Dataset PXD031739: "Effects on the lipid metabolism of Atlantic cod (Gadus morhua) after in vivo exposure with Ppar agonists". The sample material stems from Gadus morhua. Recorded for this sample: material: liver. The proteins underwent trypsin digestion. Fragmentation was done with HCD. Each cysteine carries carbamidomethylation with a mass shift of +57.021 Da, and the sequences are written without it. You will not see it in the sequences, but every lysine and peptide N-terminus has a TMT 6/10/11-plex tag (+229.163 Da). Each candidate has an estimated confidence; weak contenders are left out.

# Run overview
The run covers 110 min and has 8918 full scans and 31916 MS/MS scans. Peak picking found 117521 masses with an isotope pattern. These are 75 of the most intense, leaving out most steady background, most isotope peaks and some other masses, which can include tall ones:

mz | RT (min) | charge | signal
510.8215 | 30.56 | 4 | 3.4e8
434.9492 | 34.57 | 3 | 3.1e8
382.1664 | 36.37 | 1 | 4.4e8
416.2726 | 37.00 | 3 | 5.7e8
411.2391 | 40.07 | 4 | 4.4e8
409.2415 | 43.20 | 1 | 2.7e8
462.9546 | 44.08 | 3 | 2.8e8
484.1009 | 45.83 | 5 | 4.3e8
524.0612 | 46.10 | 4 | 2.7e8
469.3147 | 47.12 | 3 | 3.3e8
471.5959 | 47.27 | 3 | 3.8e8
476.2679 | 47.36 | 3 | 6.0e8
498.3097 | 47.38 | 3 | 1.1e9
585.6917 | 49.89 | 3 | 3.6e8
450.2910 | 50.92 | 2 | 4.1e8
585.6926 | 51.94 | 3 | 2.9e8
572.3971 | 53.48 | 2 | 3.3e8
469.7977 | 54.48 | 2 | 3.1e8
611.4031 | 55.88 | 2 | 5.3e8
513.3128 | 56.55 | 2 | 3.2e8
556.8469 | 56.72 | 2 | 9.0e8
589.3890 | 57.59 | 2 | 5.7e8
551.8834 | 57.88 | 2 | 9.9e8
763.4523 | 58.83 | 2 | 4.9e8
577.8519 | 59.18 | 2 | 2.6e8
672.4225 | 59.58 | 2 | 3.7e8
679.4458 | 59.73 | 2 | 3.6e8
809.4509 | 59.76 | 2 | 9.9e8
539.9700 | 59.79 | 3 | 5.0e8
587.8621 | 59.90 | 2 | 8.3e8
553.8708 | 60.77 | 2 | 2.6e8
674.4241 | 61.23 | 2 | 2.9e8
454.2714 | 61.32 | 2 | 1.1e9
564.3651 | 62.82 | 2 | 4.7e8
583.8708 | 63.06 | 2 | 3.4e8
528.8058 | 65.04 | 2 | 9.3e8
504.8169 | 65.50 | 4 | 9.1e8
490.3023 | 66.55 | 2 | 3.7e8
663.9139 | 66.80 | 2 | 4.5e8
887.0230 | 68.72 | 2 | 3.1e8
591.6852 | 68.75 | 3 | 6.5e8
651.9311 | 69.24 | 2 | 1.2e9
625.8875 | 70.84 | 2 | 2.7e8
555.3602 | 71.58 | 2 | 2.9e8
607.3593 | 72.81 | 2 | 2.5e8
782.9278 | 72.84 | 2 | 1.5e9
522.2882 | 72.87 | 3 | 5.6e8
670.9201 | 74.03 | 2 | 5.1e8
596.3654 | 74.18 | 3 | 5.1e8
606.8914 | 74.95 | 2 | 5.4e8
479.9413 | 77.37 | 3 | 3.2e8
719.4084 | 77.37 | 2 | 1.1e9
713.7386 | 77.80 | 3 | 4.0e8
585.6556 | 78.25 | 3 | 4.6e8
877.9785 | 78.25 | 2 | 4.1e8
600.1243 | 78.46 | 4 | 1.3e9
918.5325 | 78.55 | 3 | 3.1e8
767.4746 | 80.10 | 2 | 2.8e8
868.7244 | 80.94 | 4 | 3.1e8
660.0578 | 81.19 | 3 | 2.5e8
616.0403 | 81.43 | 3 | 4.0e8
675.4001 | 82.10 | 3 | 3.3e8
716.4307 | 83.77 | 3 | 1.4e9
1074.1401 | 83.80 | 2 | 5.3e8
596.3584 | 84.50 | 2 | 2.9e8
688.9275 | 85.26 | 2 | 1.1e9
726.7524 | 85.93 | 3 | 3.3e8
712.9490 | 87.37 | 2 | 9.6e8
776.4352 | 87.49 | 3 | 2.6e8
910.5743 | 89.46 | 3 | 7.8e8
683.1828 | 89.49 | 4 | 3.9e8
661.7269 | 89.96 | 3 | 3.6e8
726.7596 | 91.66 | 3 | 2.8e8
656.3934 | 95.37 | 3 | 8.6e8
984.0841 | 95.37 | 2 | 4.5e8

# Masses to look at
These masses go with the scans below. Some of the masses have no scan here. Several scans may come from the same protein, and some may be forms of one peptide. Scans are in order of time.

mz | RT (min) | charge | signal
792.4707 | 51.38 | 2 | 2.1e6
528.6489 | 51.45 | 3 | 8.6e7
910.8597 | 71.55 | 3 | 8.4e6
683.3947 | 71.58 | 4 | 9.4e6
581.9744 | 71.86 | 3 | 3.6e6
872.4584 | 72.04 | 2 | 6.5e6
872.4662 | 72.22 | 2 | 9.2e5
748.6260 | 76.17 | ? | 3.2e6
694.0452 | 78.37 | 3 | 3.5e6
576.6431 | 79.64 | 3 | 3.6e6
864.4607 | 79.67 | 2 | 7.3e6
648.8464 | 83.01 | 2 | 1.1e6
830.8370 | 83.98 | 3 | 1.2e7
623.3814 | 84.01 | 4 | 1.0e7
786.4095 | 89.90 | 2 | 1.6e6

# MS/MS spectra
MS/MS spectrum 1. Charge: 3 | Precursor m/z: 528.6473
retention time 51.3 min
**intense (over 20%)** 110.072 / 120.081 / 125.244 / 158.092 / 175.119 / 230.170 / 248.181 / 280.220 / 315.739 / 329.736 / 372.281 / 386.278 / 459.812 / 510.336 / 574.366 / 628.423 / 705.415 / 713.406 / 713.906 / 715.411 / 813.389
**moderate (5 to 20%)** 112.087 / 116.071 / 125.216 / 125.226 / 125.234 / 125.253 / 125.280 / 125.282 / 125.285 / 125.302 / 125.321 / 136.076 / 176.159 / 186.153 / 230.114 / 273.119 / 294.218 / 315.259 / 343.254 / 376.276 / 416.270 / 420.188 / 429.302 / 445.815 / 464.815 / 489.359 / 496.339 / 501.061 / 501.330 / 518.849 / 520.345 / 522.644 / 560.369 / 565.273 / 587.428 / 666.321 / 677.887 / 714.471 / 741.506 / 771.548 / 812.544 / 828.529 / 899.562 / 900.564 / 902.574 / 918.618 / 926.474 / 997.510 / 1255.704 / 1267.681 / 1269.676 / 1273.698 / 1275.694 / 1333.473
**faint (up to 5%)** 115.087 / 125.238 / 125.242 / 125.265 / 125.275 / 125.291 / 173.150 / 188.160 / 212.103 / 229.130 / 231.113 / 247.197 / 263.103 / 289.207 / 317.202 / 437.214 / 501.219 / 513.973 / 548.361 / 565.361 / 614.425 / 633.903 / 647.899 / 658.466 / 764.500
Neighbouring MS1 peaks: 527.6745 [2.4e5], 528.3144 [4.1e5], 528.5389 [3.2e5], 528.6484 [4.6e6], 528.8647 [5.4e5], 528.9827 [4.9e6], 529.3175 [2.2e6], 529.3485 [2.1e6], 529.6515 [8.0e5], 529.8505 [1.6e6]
What each peak is:
175.119 y1 +R
437.214 y3 +FD
565.273 y4 +Q
666.321 y5 +T
813.389 y6 +F
926.474 y7 +I
997.510 y8 +A
587.428 b1 +K
294.218 b1++
658.466 b2 +A
329.736 b2++
771.548 b3 +I
386.278 b3++
918.618 b4 +F
459.812 b4++
510.336 b5++ +T
574.366 b6++ +Q
647.899 b7++ +F
705.415 b8++ +D
158.092 y1-NH3
273.119 y2-NH3
420.188 y3-NH3
501.330 b5-H2O++
565.361 b6-H2O++
522.644 p-H2O+++
112.087 immonium R-NH3
120.081 immonium F
230.170 whole tag
Candidate: KAIFTQFDR
P(correct): 0.99

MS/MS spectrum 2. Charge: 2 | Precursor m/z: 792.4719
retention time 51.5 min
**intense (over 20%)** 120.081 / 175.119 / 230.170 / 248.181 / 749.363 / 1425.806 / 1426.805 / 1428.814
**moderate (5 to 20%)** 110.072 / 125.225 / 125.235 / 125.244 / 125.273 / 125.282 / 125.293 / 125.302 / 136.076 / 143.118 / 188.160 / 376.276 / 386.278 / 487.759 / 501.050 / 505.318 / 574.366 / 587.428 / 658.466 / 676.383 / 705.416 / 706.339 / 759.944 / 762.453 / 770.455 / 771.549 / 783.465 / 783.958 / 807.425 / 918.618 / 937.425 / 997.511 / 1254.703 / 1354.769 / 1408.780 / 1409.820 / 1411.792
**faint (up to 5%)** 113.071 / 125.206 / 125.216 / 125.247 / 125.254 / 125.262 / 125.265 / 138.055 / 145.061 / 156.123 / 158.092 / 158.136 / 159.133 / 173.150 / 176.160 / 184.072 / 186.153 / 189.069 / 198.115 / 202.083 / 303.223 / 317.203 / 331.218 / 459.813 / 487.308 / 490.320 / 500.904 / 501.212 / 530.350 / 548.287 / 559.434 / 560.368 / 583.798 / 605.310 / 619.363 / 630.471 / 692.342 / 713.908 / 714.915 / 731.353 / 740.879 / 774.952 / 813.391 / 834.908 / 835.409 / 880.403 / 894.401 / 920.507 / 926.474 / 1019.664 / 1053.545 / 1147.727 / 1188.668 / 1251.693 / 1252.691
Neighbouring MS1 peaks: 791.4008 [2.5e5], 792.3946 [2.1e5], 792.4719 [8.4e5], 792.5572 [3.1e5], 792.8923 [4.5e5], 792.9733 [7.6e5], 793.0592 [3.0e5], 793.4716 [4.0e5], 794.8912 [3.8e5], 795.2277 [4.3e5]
Same neutral mass as scan 1, at another charge and at about the same time. Shared peaks include that scan's b4, b4++, b6++, b8++, y1, y6, y7 and y8.
What each peak is:
175.119 y1 +R
813.391 y6
926.474 y7 +I
997.511 y8 +A
587.428 b1 +K
658.466 b2 +A
771.549 b3 +I
918.618 b4 +F
459.813 b4++
1019.664 b5 +T
1147.727 b6 +Q
574.366 b6++
1409.820 b8 +FD
705.416 b8++
158.092 y1-NH3
559.434 a1
630.471 a2
783.465 p-H2O++
783.958 p-NH3++
120.081 immonium F
230.170 whole tag
Candidate: KAIFTQFDR
P(correct): 0.99

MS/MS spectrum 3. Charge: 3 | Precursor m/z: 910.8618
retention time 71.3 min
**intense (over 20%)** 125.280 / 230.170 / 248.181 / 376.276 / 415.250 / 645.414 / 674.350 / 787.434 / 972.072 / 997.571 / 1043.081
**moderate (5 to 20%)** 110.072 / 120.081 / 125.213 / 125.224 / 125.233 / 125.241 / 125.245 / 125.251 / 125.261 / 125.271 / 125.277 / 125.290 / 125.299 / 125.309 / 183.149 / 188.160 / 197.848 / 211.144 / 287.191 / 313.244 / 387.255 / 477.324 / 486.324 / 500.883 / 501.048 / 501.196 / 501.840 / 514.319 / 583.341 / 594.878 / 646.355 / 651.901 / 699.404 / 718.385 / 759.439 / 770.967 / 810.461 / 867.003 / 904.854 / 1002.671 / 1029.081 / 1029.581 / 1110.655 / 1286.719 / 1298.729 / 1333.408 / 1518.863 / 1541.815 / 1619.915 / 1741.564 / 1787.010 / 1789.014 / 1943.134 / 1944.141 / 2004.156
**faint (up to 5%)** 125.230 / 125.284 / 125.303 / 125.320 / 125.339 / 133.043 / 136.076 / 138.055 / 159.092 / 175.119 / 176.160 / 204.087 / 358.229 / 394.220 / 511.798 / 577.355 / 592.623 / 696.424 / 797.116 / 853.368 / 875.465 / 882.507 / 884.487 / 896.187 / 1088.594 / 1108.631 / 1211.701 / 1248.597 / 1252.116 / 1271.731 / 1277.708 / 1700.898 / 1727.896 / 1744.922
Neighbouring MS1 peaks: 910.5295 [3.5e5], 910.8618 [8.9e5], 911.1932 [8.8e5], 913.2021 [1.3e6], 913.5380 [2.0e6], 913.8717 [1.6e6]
What each peak is:
376.276 y1 +K
477.324 y2 +T
645.414 y4 +PA
1002.671 y5 +K
501.840 y5++
594.878 y6++ +W
651.901 y7++ +N
1518.863 y9 +SE
1619.915 y10 +T
810.461 y10++
867.003 y11++ +I
1943.134 y13 +PI
972.072 y13++
1108.631 y15++ +CL
287.191 b1 +G
415.250 b2 +Q
514.319 b3 +V
674.350 b4 +C
787.434 b5 +L
884.487 b6 +P
997.571 b7 +I
1110.655 b8 +I
1211.701 b9 +T
1298.729 b10 +S
1541.815 b12 +EN
1727.896 b13 +W
1043.081 b14++ +K
387.255 a2
486.324 a3
646.355 a4
759.439 a5
904.854 p-NH3+++
183.149 int(LP-CO)
211.144 int(LP)
133.043 immonium C(cam)
159.092 immonium W
230.170 whole tag
1944.141 y13 iso1
Candidate: GQVCLPIITSENWKPATK with an M+1 precursor
P(correct): 0.99

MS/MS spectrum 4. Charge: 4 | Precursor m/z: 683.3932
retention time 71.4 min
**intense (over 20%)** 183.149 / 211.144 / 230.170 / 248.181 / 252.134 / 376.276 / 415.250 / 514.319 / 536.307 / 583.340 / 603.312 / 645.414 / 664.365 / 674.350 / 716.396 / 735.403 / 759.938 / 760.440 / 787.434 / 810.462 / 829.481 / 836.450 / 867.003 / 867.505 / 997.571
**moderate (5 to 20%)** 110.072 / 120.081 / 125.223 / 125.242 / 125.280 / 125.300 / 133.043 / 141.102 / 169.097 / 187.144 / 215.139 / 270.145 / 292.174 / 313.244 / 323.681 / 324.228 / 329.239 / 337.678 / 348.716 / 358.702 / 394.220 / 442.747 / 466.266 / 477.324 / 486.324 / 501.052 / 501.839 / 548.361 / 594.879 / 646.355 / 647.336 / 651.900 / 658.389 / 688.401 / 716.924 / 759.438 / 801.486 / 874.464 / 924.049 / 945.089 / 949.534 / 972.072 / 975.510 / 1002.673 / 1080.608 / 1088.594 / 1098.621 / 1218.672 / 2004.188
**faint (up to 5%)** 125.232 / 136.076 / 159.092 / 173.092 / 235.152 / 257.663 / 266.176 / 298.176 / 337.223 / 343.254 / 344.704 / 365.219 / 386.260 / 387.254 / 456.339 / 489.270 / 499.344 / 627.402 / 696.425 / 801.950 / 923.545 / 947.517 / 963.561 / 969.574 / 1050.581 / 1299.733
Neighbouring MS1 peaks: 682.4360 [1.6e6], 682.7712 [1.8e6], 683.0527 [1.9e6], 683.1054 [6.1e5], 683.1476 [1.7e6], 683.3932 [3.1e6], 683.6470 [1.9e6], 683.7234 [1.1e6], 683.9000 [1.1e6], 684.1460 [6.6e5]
What each peak is:
376.276 y1 +K
477.324 y2 +T
548.361 y3 +A
645.414 y4 +P
1002.673 y5 +K
501.839 y5++
594.879 y6++ +W
651.900 y7++ +N
759.938 y9++ +SE
810.462 y10++ +T
867.003 y11++ +I
923.545 y12++ +I
972.072 y13++ +P
415.250 b2 +GQ
514.319 b3 +V
674.350 b4 +C
787.434 b5 +L
997.571 b7 +PI
627.402 y4-H2O
801.950 y10-NH3++
963.561 y13-NH3++
387.254 a2
486.324 a3
646.355 a4
759.438 a5
969.574 a7
252.134 int(PAT-H2O)
270.145 int(PAT)
324.228 int(LPI)
658.389 int(NWK)
133.043 immonium C(cam)
159.092 immonium W
230.170 whole tag
760.440 y9++ iso1
867.505 y11++ iso1
924.049 y12++ iso1
Candidate: GQVCLPIITSENWKPATK with an M+1 precursor
P(correct): 0.99

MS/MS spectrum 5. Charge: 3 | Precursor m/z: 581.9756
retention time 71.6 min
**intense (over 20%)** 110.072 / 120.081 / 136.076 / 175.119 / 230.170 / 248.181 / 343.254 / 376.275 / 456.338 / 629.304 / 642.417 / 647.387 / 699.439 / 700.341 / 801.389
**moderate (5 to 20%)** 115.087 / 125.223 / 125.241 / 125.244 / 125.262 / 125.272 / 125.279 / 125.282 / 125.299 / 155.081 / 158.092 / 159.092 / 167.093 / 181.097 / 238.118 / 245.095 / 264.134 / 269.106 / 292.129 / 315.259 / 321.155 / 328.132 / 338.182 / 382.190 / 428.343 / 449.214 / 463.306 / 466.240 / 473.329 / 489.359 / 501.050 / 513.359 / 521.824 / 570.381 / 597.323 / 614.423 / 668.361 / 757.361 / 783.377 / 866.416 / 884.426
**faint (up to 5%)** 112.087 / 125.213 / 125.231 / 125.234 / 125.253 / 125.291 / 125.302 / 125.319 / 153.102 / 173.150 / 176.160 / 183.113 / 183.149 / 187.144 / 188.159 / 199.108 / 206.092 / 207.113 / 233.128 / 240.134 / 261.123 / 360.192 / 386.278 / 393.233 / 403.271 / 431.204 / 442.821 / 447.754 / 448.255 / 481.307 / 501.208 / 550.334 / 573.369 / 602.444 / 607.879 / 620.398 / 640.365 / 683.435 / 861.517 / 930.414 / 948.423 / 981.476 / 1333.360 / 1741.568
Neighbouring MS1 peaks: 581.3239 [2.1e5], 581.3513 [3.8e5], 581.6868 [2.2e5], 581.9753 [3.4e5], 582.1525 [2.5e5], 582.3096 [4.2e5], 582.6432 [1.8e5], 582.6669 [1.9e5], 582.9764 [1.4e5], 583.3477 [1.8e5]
What each peak is:
175.119 y1 +R
338.182 y2 +Y
466.240 y3 +Q
629.304 y4 +Y
700.341 y5 +A
801.389 y6 +T
948.423 y7 +M(+15.99)
343.254 b1 +L
456.338 b2 +L
642.417 b3 +W
699.439 b4 +G
158.092 y1-NH3
321.155 y2-NH3
449.214 y3-NH3
783.377 y6-H2O
884.426 y7-CH4SO
930.414 y7-H2O
981.476 y8-CH4SO
315.259 a1
428.343 a2
614.423 a3
155.081 int(GP)
245.095 int(PM(+15.99))
264.134 int(YQ-CO)
292.129 int(YQ)
112.087 immonium R-NH3
136.076 immonium Y
159.092 immonium W
230.170 whole tag
Candidate: LLWGPM(+15.99)TAYQYR
P(correct): 0.99

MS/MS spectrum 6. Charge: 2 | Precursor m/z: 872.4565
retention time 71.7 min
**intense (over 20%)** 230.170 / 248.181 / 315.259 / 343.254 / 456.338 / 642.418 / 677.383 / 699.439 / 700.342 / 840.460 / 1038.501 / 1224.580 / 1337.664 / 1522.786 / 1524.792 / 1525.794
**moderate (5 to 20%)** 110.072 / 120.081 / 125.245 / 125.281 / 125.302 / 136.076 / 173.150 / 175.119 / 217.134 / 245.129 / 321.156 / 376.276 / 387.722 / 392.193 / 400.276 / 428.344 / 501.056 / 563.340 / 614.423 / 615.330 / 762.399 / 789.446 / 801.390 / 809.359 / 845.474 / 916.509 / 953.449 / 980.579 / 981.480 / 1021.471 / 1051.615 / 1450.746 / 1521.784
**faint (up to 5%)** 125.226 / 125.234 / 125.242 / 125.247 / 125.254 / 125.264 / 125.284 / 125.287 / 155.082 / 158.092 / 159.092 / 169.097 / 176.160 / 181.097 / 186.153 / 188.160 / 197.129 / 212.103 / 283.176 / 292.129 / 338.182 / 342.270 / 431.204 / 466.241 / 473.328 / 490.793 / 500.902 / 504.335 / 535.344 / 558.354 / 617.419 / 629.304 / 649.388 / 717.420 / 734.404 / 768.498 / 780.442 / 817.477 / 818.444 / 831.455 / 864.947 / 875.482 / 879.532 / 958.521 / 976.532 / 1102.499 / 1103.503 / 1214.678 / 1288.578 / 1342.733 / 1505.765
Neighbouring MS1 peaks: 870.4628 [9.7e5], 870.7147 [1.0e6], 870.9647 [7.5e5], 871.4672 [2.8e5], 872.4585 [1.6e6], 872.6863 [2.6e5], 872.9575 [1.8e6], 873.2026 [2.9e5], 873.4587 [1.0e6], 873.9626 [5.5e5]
The same neutral mass as scan 5, in a different charge state and at about the same time. Recurring here: that scan's b3, b4, y1, y2, y3, y4, y5 and y6.
What each peak is:
175.119 y1 +R
338.182 y2 +Y
466.241 y3 +Q
629.304 y4 +Y
700.342 y5 +A
801.390 y6 +T
1102.499 y9 +GPM(+15.99)
1288.578 y10 +W
343.254 b1 +L
456.338 b2 +L
642.418 b3 +W
699.439 b4 +G
158.092 y1-NH3
321.156 y2-NH3
392.193 y6-H2O++
981.480 y8-CH4SO
1038.501 y9-CH4SO
1224.580 y10-CH4SO
1337.664 y11-CH4SO
879.532 b6-CH4SO
980.579 b7-CH4SO
1051.615 b8-CH4SO
1214.678 b9-CH4SO
1342.733 b10-CH4SO
315.259 a1
428.344 a2
614.423 a3
840.460 p-CH4SO++
136.076 immonium Y
159.092 immonium W
230.170 whole tag
1103.503 y9 iso1
Candidate: LLWGPM(+15.99)TAYQYR
P(correct): 0.99

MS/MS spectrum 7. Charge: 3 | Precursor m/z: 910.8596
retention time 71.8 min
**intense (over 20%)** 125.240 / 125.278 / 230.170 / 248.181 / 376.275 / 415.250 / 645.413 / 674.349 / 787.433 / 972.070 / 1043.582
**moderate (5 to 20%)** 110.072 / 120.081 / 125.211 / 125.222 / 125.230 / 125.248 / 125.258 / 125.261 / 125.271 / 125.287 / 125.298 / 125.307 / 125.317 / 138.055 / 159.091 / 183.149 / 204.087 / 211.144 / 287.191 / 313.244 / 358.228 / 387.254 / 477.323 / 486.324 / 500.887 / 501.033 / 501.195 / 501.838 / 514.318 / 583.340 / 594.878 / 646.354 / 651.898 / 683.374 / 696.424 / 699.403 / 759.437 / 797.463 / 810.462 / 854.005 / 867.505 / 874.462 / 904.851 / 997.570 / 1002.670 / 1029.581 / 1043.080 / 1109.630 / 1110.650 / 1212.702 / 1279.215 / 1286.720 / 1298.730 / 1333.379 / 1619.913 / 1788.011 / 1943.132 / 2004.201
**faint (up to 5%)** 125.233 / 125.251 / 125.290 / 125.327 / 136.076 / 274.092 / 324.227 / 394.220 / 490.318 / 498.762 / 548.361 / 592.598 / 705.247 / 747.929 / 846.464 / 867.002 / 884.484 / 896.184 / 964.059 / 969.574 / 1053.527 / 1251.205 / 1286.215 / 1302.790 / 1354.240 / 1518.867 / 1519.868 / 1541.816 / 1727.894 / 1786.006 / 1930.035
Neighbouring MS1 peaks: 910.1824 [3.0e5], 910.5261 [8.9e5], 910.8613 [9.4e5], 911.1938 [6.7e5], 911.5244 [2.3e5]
What each peak is:
376.275 y1 +K
477.323 y2 +T
548.361 y3 +A
645.413 y4 +P
1002.670 y5 +K
501.838 y5++
594.878 y6++ +W
1302.790 y7 +N
651.898 y7++
1518.867 y9 +SE
1619.913 y10 +T
810.462 y10++
867.002 y11++ +I
1943.132 y13 +PI
972.070 y13++
287.191 b1 +G
415.250 b2 +Q
514.318 b3 +V
674.349 b4 +C
787.433 b5 +L
884.484 b6 +P
997.570 b7 +I
1110.650 b8 +I
1298.730 b10 +TS
1541.816 b12 +EN
1727.894 b13 +W
1043.080 b14++ +K
387.254 a2
486.324 a3
646.354 a4
759.437 a5
969.574 a7
904.851 p-NH3+++
183.149 int(LP-CO)
211.144 int(LP)
324.227 int(LPI)
159.091 immonium W
230.170 whole tag
867.505 y11++ iso1
1043.582 b14++ iso1
1519.868 y9 iso1
Candidate: GQVCLPIITSENWKPATK with an M+1 precursor
P(correct): 0.99

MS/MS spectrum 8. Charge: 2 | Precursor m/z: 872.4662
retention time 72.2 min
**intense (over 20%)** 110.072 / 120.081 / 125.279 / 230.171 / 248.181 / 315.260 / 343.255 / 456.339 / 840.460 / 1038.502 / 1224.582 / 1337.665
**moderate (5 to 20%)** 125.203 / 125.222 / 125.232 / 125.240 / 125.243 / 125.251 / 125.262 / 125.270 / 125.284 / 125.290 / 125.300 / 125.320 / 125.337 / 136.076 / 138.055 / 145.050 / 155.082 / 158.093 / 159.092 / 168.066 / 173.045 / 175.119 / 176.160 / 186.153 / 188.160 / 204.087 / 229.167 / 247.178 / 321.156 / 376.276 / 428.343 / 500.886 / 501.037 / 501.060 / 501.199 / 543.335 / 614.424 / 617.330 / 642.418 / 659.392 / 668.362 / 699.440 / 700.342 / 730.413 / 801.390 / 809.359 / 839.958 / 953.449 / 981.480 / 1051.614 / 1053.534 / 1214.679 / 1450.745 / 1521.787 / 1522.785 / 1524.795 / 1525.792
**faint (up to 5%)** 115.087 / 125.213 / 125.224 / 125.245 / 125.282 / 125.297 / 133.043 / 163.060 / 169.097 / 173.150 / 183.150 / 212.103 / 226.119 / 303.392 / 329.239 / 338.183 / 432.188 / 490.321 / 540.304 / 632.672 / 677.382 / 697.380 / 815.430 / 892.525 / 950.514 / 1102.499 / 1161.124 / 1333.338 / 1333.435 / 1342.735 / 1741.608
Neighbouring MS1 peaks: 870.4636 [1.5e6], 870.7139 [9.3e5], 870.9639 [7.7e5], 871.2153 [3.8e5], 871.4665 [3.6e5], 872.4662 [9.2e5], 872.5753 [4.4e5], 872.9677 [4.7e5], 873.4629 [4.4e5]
Same neutral mass as scan 5, at another charge. Recurring here: that scan's b1, b2, b3, b4, y1, y2, y5 and y6.
What each peak is:
175.119 y1 +R
338.183 y2 +Y
700.342 y5 +AYQ
801.390 y6 +T
1102.499 y9 +GPM(+15.99)
343.255 b1 +L
456.339 b2 +L
642.418 b3 +W
699.440 b4 +G
158.093 y1-NH3
321.156 y2-NH3
981.480 y8-CH4SO
1038.502 y9-CH4SO
1224.582 y10-CH4SO
1337.665 y11-CH4SO
1051.614 b8-CH4SO
1214.679 b9-CH4SO
1342.735 b10-CH4SO
315.260 a1
428.343 a2
614.424 a3
840.460 p-CH4SO++
136.076 immonium Y
159.092 immonium W
230.171 whole tag
Candidate: LLWGPM(+15.99)TAYQYR
P(correct): 0.90

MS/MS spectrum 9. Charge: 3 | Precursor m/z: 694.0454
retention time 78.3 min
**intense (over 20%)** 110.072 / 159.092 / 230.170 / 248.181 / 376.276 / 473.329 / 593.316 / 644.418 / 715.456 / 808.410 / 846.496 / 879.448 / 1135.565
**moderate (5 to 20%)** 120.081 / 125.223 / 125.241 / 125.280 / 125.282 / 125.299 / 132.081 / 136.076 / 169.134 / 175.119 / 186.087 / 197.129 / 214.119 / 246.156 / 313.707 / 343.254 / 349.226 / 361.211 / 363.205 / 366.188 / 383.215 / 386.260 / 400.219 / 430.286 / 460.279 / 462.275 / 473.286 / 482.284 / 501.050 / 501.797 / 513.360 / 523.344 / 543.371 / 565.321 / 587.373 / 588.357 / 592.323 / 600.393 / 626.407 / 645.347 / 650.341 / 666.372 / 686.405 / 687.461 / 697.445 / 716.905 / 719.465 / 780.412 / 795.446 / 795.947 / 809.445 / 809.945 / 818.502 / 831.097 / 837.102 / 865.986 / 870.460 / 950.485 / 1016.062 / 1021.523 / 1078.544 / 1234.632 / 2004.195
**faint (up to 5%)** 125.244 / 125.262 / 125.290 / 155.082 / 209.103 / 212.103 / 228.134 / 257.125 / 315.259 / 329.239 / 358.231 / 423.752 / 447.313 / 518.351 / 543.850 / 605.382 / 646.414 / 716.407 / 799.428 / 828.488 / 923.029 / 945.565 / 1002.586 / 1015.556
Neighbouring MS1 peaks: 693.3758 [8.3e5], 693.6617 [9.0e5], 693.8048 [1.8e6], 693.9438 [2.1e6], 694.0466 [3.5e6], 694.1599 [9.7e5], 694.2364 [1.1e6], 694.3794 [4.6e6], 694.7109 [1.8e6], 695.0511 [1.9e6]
What each peak is:
175.119 y1 +R
246.156 y2 +A
383.215 y3 +H
482.284 y4 +V
645.347 y5 +Y
808.410 y6 +Y
879.448 y7 +A
950.485 y8 +A
1021.523 y9 +A
1078.544 y10 +G
1135.565 y11 +G
1234.632 y12 +V
343.254 b1 +L
430.286 b2 +S
543.371 b3 +L
644.418 b4 +T
715.456 b5 +A
846.496 b6 +M
945.565 b7 +V
1002.586 b8 +G
366.188 y3-NH3
626.407 b4-H2O
697.445 b5-H2O
828.488 b6-H2O
315.259 a1
687.461 a5
818.502 a6
186.087 int(GGA)
209.103 int(HA)
214.119 int(VGG)
257.125 int(GGAA)
110.072 immonium H
136.076 immonium Y
230.170 whole tag
Candidate: LSLTAMVGGAAAYYVHAR
P(correct): 0.99

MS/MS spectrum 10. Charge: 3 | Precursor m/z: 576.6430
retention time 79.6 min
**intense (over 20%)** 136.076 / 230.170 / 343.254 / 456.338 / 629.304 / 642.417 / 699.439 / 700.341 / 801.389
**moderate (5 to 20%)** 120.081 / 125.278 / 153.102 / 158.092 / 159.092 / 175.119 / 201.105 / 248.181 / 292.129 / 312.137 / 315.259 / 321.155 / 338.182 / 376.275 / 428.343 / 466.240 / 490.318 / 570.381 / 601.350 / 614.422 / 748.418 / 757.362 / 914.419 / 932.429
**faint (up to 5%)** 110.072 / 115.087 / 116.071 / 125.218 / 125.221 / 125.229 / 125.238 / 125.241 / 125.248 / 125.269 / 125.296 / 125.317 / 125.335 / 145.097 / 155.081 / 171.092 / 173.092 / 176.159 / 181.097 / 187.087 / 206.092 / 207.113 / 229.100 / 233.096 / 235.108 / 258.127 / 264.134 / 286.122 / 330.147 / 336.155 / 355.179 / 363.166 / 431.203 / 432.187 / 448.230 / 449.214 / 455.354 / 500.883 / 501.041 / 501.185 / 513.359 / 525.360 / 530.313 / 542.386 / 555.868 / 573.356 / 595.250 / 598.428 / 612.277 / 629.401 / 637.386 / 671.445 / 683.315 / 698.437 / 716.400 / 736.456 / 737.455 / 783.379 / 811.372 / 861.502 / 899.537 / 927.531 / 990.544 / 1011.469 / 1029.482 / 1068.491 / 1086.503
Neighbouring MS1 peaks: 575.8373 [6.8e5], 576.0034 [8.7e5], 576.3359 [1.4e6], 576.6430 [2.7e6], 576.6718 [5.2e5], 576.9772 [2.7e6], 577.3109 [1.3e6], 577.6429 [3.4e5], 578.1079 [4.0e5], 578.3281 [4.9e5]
Against scan 6, the neutral mass is about 15.99 Da lighter. The peaks in common include scan 6's b3, b4, y1, y2, y3, y4, y5 and y6. Moved by the same mass: scan 6's y9 to 1086.503.
What each peak is:
175.119 y1 +R
338.182 y2 +Y
466.240 y3 +Q
629.304 y4 +Y
700.341 y5 +A
801.389 y6 +T
932.429 y7 +M
1029.482 y8 +P
1086.503 y9 +G
343.254 b1 +L
456.338 b2 +L
642.417 b3 +W
699.439 b4 +G
927.531 b6 +PM
158.092 y1-NH3
321.155 y2-NH3
448.230 y3-H2O
449.214 y3-NH3
612.277 y4-NH3
683.315 y5-NH3
783.379 y6-H2O
914.419 y7-H2O
1011.469 y8-H2O
1068.491 y9-H2O
315.259 a1
428.343 a2
614.422 a3
671.445 a4
899.537 a6
145.097 int(TA-CO)
155.081 int(GP)
173.092 int(TA)
201.105 int(PM-CO)
207.113 int(AY-CO)
229.100 int(PM)
233.096 int(MT)
235.108 int(AY)
264.134 int(YQ-CO)
286.122 int(GPM)
292.129 int(YQ)
312.137 int(PMT-H2O)
330.147 int(PMT)
336.155 int(TAY)
363.166 int(AYQ)
136.076 immonium Y
159.092 immonium W
230.170 whole tag
Candidate: LLWGPMTAYQYR
P(correct): 0.99

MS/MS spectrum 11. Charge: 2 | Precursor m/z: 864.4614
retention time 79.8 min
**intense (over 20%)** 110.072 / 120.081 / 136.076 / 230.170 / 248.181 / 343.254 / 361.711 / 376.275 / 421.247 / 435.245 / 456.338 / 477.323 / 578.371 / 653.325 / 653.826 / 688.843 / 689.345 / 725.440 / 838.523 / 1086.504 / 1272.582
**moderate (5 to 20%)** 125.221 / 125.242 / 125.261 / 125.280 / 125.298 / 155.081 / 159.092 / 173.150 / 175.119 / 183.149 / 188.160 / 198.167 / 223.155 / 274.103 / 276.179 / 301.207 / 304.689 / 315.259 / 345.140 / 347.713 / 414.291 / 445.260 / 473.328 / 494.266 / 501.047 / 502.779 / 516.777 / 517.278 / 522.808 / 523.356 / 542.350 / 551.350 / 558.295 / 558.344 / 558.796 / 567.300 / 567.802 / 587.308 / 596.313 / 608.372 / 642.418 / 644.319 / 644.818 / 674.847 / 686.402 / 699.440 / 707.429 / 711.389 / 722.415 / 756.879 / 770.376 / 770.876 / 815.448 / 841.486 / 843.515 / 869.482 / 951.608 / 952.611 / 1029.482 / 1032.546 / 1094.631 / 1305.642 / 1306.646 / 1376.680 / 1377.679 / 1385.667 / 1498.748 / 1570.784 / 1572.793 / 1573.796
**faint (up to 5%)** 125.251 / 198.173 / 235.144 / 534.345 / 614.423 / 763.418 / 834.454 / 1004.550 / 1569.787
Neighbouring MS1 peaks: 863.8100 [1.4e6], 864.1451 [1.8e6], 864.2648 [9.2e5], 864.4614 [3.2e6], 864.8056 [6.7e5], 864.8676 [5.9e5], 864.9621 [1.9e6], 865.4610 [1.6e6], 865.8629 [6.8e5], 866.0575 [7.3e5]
The same neutral mass as scan 10, at another charge and at about the same time. The peaks in common include that scan's b1, b2, b3, b4, y1, y8 and y9.
What each peak is:
175.119 y1 +R
1029.482 y8
1086.504 y9 +G
1272.582 y10 +W
1385.667 y11 +L
343.254 b1 +L
456.338 b2 +L
642.418 b3 +W
699.440 b4 +G
315.259 a1
614.423 a3
136.076 immonium Y
159.092 immonium W
230.170 whole tag
Candidate: LLWGPMTAYQYR
P(correct): 0.90

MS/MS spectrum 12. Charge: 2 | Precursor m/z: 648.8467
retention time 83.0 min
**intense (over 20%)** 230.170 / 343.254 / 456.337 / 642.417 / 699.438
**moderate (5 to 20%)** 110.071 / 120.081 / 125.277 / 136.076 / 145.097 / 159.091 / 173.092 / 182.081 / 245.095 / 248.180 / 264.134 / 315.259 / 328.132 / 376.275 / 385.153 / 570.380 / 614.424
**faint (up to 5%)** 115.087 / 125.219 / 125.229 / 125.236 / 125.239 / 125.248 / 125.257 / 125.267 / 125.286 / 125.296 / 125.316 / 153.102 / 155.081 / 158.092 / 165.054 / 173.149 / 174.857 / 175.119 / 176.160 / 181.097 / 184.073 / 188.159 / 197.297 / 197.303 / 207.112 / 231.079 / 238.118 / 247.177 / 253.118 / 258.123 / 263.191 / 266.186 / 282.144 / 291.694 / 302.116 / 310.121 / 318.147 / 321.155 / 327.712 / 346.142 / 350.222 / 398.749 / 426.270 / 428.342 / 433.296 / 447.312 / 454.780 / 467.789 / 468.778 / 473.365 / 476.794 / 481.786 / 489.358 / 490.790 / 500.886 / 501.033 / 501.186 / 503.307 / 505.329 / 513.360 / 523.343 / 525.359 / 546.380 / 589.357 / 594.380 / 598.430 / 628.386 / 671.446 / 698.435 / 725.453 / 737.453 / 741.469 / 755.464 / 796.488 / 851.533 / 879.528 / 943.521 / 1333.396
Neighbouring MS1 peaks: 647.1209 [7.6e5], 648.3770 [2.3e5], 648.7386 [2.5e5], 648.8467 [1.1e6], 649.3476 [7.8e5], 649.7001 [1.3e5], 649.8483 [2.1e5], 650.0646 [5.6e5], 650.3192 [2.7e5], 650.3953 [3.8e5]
Against scan 6, this peptide measures about 447.22 Da lighter. Shared peaks include scan 6's b1, b2, b3 and b4. Moved by the same mass: scan 6's y4 to 182.081 (y1 here), y5 to 253.118 (y2 here).
What each peak is:
182.081 y1 +Y
253.118 y2 +A
343.254 b1 +L
456.337 b2 +L
642.417 b3 +W
699.438 b4 +G
796.488 b5 +P
943.521 b6 +M(+15.99)
879.528 b6-CH4SO
315.259 a1
428.342 a2
614.424 a3
671.446 a4
145.097 int(TA-CO)
155.081 int(GP)
173.092 int(TA)
245.095 int(PM(+15.99))
302.116 int(GPM(+15.99))
328.132 int(PM(+15.99)T-H2O)
346.142 int(PM(+15.99)T)
136.076 immonium Y
159.091 immonium W
230.170 whole tag
Candidate: LLWGPM(+15.99)TAY
P(correct): 0.99

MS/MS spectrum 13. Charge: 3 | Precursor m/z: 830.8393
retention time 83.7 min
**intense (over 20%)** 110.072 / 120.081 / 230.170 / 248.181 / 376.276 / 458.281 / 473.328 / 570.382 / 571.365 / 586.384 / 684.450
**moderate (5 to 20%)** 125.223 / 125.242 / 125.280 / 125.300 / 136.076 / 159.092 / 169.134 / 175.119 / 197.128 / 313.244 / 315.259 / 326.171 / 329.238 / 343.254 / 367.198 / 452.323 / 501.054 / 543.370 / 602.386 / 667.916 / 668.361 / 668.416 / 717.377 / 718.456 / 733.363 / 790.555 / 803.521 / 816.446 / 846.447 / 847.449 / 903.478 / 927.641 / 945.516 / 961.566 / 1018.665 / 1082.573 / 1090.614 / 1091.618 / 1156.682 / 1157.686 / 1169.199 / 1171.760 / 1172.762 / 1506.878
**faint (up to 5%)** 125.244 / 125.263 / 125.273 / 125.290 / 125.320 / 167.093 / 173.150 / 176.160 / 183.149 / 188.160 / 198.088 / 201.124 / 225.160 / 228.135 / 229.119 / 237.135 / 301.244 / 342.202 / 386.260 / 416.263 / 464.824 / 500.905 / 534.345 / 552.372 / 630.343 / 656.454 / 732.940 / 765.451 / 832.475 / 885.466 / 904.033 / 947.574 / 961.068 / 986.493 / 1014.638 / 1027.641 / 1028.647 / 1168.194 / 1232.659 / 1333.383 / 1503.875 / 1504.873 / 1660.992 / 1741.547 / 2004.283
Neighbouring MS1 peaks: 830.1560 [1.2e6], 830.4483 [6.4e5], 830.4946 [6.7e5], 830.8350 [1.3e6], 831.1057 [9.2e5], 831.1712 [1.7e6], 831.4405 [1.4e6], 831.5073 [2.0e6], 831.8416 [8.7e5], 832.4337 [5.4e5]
What each peak is:
376.276 y1 +K
473.328 y2 +P
570.382 y3 +P
927.641 y4 +K
1171.760 y6 +PF
586.384 y6++
667.916 y7++ +Y
904.033 y11++
343.254 b1 +I
458.281 b2 +D
571.365 b3 +I
684.450 b4 +L
1027.641 b7 +FPV
1156.682 b8 +E
961.068 b12++
552.372 y3-H2O
315.259 a1
543.370 a3
656.454 a4
326.171 int(PVE)
342.202 int(DIL)
602.386 int(PFK)
765.451 int(YPFK)
120.081 immonium F
136.076 immonium Y
230.170 whole tag
668.416 y7++ iso1
1028.647 b7 iso1
1157.686 b8 iso1
1172.762 y6 iso1
Candidate: IDILFPVEYPFKPPK
P(correct): 0.99

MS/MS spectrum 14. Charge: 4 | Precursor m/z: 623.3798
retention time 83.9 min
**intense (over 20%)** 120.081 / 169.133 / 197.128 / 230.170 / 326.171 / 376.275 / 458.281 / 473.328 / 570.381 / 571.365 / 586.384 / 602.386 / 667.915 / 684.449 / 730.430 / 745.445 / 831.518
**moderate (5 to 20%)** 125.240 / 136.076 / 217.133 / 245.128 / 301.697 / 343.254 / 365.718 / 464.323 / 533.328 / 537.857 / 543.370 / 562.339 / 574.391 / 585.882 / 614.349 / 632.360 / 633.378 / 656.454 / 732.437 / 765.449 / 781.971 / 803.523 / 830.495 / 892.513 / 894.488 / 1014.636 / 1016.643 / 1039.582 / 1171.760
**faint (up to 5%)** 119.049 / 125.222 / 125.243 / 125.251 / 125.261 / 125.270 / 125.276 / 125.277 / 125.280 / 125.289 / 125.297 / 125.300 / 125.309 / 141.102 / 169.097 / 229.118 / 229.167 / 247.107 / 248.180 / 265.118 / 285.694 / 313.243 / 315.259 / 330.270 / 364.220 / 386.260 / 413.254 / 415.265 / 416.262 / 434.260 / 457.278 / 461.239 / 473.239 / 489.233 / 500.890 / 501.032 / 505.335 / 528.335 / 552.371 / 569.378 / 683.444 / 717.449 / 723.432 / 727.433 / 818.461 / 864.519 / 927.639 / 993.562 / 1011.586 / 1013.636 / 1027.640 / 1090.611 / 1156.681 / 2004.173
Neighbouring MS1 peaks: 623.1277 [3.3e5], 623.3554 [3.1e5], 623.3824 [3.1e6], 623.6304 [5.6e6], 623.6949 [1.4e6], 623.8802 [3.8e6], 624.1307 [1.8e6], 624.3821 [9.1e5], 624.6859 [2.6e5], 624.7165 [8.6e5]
Same neutral mass as scan 13, at another charge and at about the same time. Recurring here: that scan's b8, y1, y2, y3, y4, y6, y6++ and y7++.
What each peak is:
376.275 y1 +K
473.328 y2 +P
570.381 y3 +P
285.694 y3++
927.639 y4 +K
464.323 y4++
537.857 y5++ +F
1171.760 y6 +P
586.384 y6++
667.915 y7++ +Y
732.437 y8++ +E
781.971 y9++ +V
830.495 y10++ +P
343.254 b1 +I
458.281 b2 +D
571.365 b3 +I
684.449 b4 +L
831.518 b5 +F
1027.640 b7 +PV
1156.681 b8 +E
552.371 y3-H2O
723.432 y8-H2O++
315.259 a1
543.370 a3
656.454 a4
803.523 a5
169.133 int(PV-CO)
197.128 int(PV)
217.133 int(FP-CO)
229.118 int(DI)
245.128 int(FP)
326.171 int(PVE)
457.278 int(LFPV)
473.239 int(FPVE)
489.233 int(PVEY)
505.335 int(FK)
602.386 int(PFK)
765.449 int(YPFK)
120.081 immonium F
136.076 immonium Y
230.170 whole tag
Candidate: IDILFPVEYPFKPPK
P(correct): 0.99

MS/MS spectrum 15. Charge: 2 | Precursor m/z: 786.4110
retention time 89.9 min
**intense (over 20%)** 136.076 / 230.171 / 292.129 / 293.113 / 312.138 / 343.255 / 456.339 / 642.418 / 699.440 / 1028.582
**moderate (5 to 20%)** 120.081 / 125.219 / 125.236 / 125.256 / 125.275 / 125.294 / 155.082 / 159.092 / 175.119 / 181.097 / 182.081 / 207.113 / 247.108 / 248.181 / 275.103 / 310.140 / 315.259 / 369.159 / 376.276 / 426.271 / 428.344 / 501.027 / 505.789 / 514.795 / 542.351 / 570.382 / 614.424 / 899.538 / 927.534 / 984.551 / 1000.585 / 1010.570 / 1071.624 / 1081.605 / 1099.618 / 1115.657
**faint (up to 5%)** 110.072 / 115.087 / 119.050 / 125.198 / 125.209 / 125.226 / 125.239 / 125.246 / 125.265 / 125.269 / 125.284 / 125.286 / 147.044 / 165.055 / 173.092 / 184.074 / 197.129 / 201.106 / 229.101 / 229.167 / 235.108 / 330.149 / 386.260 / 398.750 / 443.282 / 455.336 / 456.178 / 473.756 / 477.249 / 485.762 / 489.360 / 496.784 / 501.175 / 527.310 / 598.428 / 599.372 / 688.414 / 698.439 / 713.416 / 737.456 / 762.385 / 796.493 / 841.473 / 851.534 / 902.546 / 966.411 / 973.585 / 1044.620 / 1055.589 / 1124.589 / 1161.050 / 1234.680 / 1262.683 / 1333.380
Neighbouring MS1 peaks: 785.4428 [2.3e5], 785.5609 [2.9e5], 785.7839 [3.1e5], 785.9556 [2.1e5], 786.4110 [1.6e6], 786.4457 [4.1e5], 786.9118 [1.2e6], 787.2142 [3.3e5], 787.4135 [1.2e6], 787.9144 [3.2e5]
Against scan 10, the neutral mass is about 156.10 Da lighter. Shared peaks include scan 10's b1, b2, b3, b4 and b6. Moved by the same mass: scan 10's y2 to 182.081 (y1 here), y3 to 310.140 (y2 here).
What each peak is:
182.081 y1 +Y
310.140 y2 +Q
343.255 b1 +L
456.339 b2 +L
642.418 b3 +W
699.440 b4 +G
796.493 b5 +P
927.534 b6 +M
1028.582 b7 +T
1099.618 b8 +A
1262.683 b9 +Y
292.129 y2-H2O
293.113 y2-NH3
456.178 y3-NH3
1010.570 b7-H2O
1081.605 b8-H2O
315.259 a1
428.344 a2
614.424 a3
899.538 a6
1000.585 a7
1071.624 a8
1234.680 a9
155.082 int(GP)
173.092 int(TA)
201.106 int(PM-CO)
207.113 int(AY-CO)
229.101 int(PM)
235.108 int(AY)
312.138 int(PMT-H2O)
330.149 int(PMT)
136.076 immonium Y
159.092 immonium W
230.171 whole tag
Candidate: LLWGPMTAYQY
P(correct): 0.99

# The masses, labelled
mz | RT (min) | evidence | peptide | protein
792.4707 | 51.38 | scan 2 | KAIFTQFDR | Flavin-containing monooxygenase (A0A8C4ZU48)
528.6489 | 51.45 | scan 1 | KAIFTQFDR | Flavin-containing monooxygenase (A0A8C4ZU48)
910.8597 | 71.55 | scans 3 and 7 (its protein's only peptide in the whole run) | GQVCLPIITSENWKPATK with an M+1 precursor | Ubiquitin-conjugating enzyme E2 L3-like (A0A8C5F7M3) (rests on one peptide)
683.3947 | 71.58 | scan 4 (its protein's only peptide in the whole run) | GQVCLPIITSENWKPATK with an M+1 precursor | Ubiquitin-conjugating enzyme E2 L3-like (A0A8C5F7M3) (rests on one peptide)
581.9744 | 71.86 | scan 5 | LLWGPM(+15.99)TAYQYR | Flavin-containing monooxygenase (A0A8C4ZU48)
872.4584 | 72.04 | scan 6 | LLWGPM(+15.99)TAYQYR | Flavin-containing monooxygenase (A0A8C4ZU48)
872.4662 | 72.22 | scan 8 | LLWGPM(+15.99)TAYQYR | Flavin-containing monooxygenase (A0A8C4ZU48)
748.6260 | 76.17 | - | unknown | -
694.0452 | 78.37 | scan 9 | LSLTAMVGGAAAYYVHAR | Flavin-containing monooxygenase (A0A8C4ZU48)
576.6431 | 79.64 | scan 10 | LLWGPMTAYQYR | Flavin-containing monooxygenase (A0A8C4ZU48)
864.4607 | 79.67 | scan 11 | LLWGPMTAYQYR | Flavin-containing monooxygenase (A0A8C4ZU48)
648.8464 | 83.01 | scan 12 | LLWGPM(+15.99)TAY | Flavin-containing monooxygenase (A0A8C4ZU48)
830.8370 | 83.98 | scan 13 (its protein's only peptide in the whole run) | IDILFPVEYPFKPPK | Ubiquitin-conjugating enzyme E2 L3-like (A0A8C5F7M3) (rests on one peptide)
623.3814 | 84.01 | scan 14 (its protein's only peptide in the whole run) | IDILFPVEYPFKPPK | Ubiquitin-conjugating enzyme E2 L3-like (A0A8C5F7M3) (rests on one peptide)
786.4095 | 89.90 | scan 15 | LLWGPMTAYQY | Flavin-containing monooxygenase (A0A8C4ZU48)

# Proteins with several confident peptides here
- Scans 1, 2, 5, 6, 8, 9, 10, 11, 12 and 15: 5 peptides of Flavin-containing monooxygenase (A0A8C4ZU48). These scans cover residues 464-475, 487-495 and 538-555 of its 572 residues.
- Scans 3, 4, 7, 13 and 14: 2 peptides of Ubiquitin-conjugating enzyme E2 L3-like (LOC115531932, A0A8C5F7M3). These scans cover residues 53-67 and 83-100 of its 154 residues.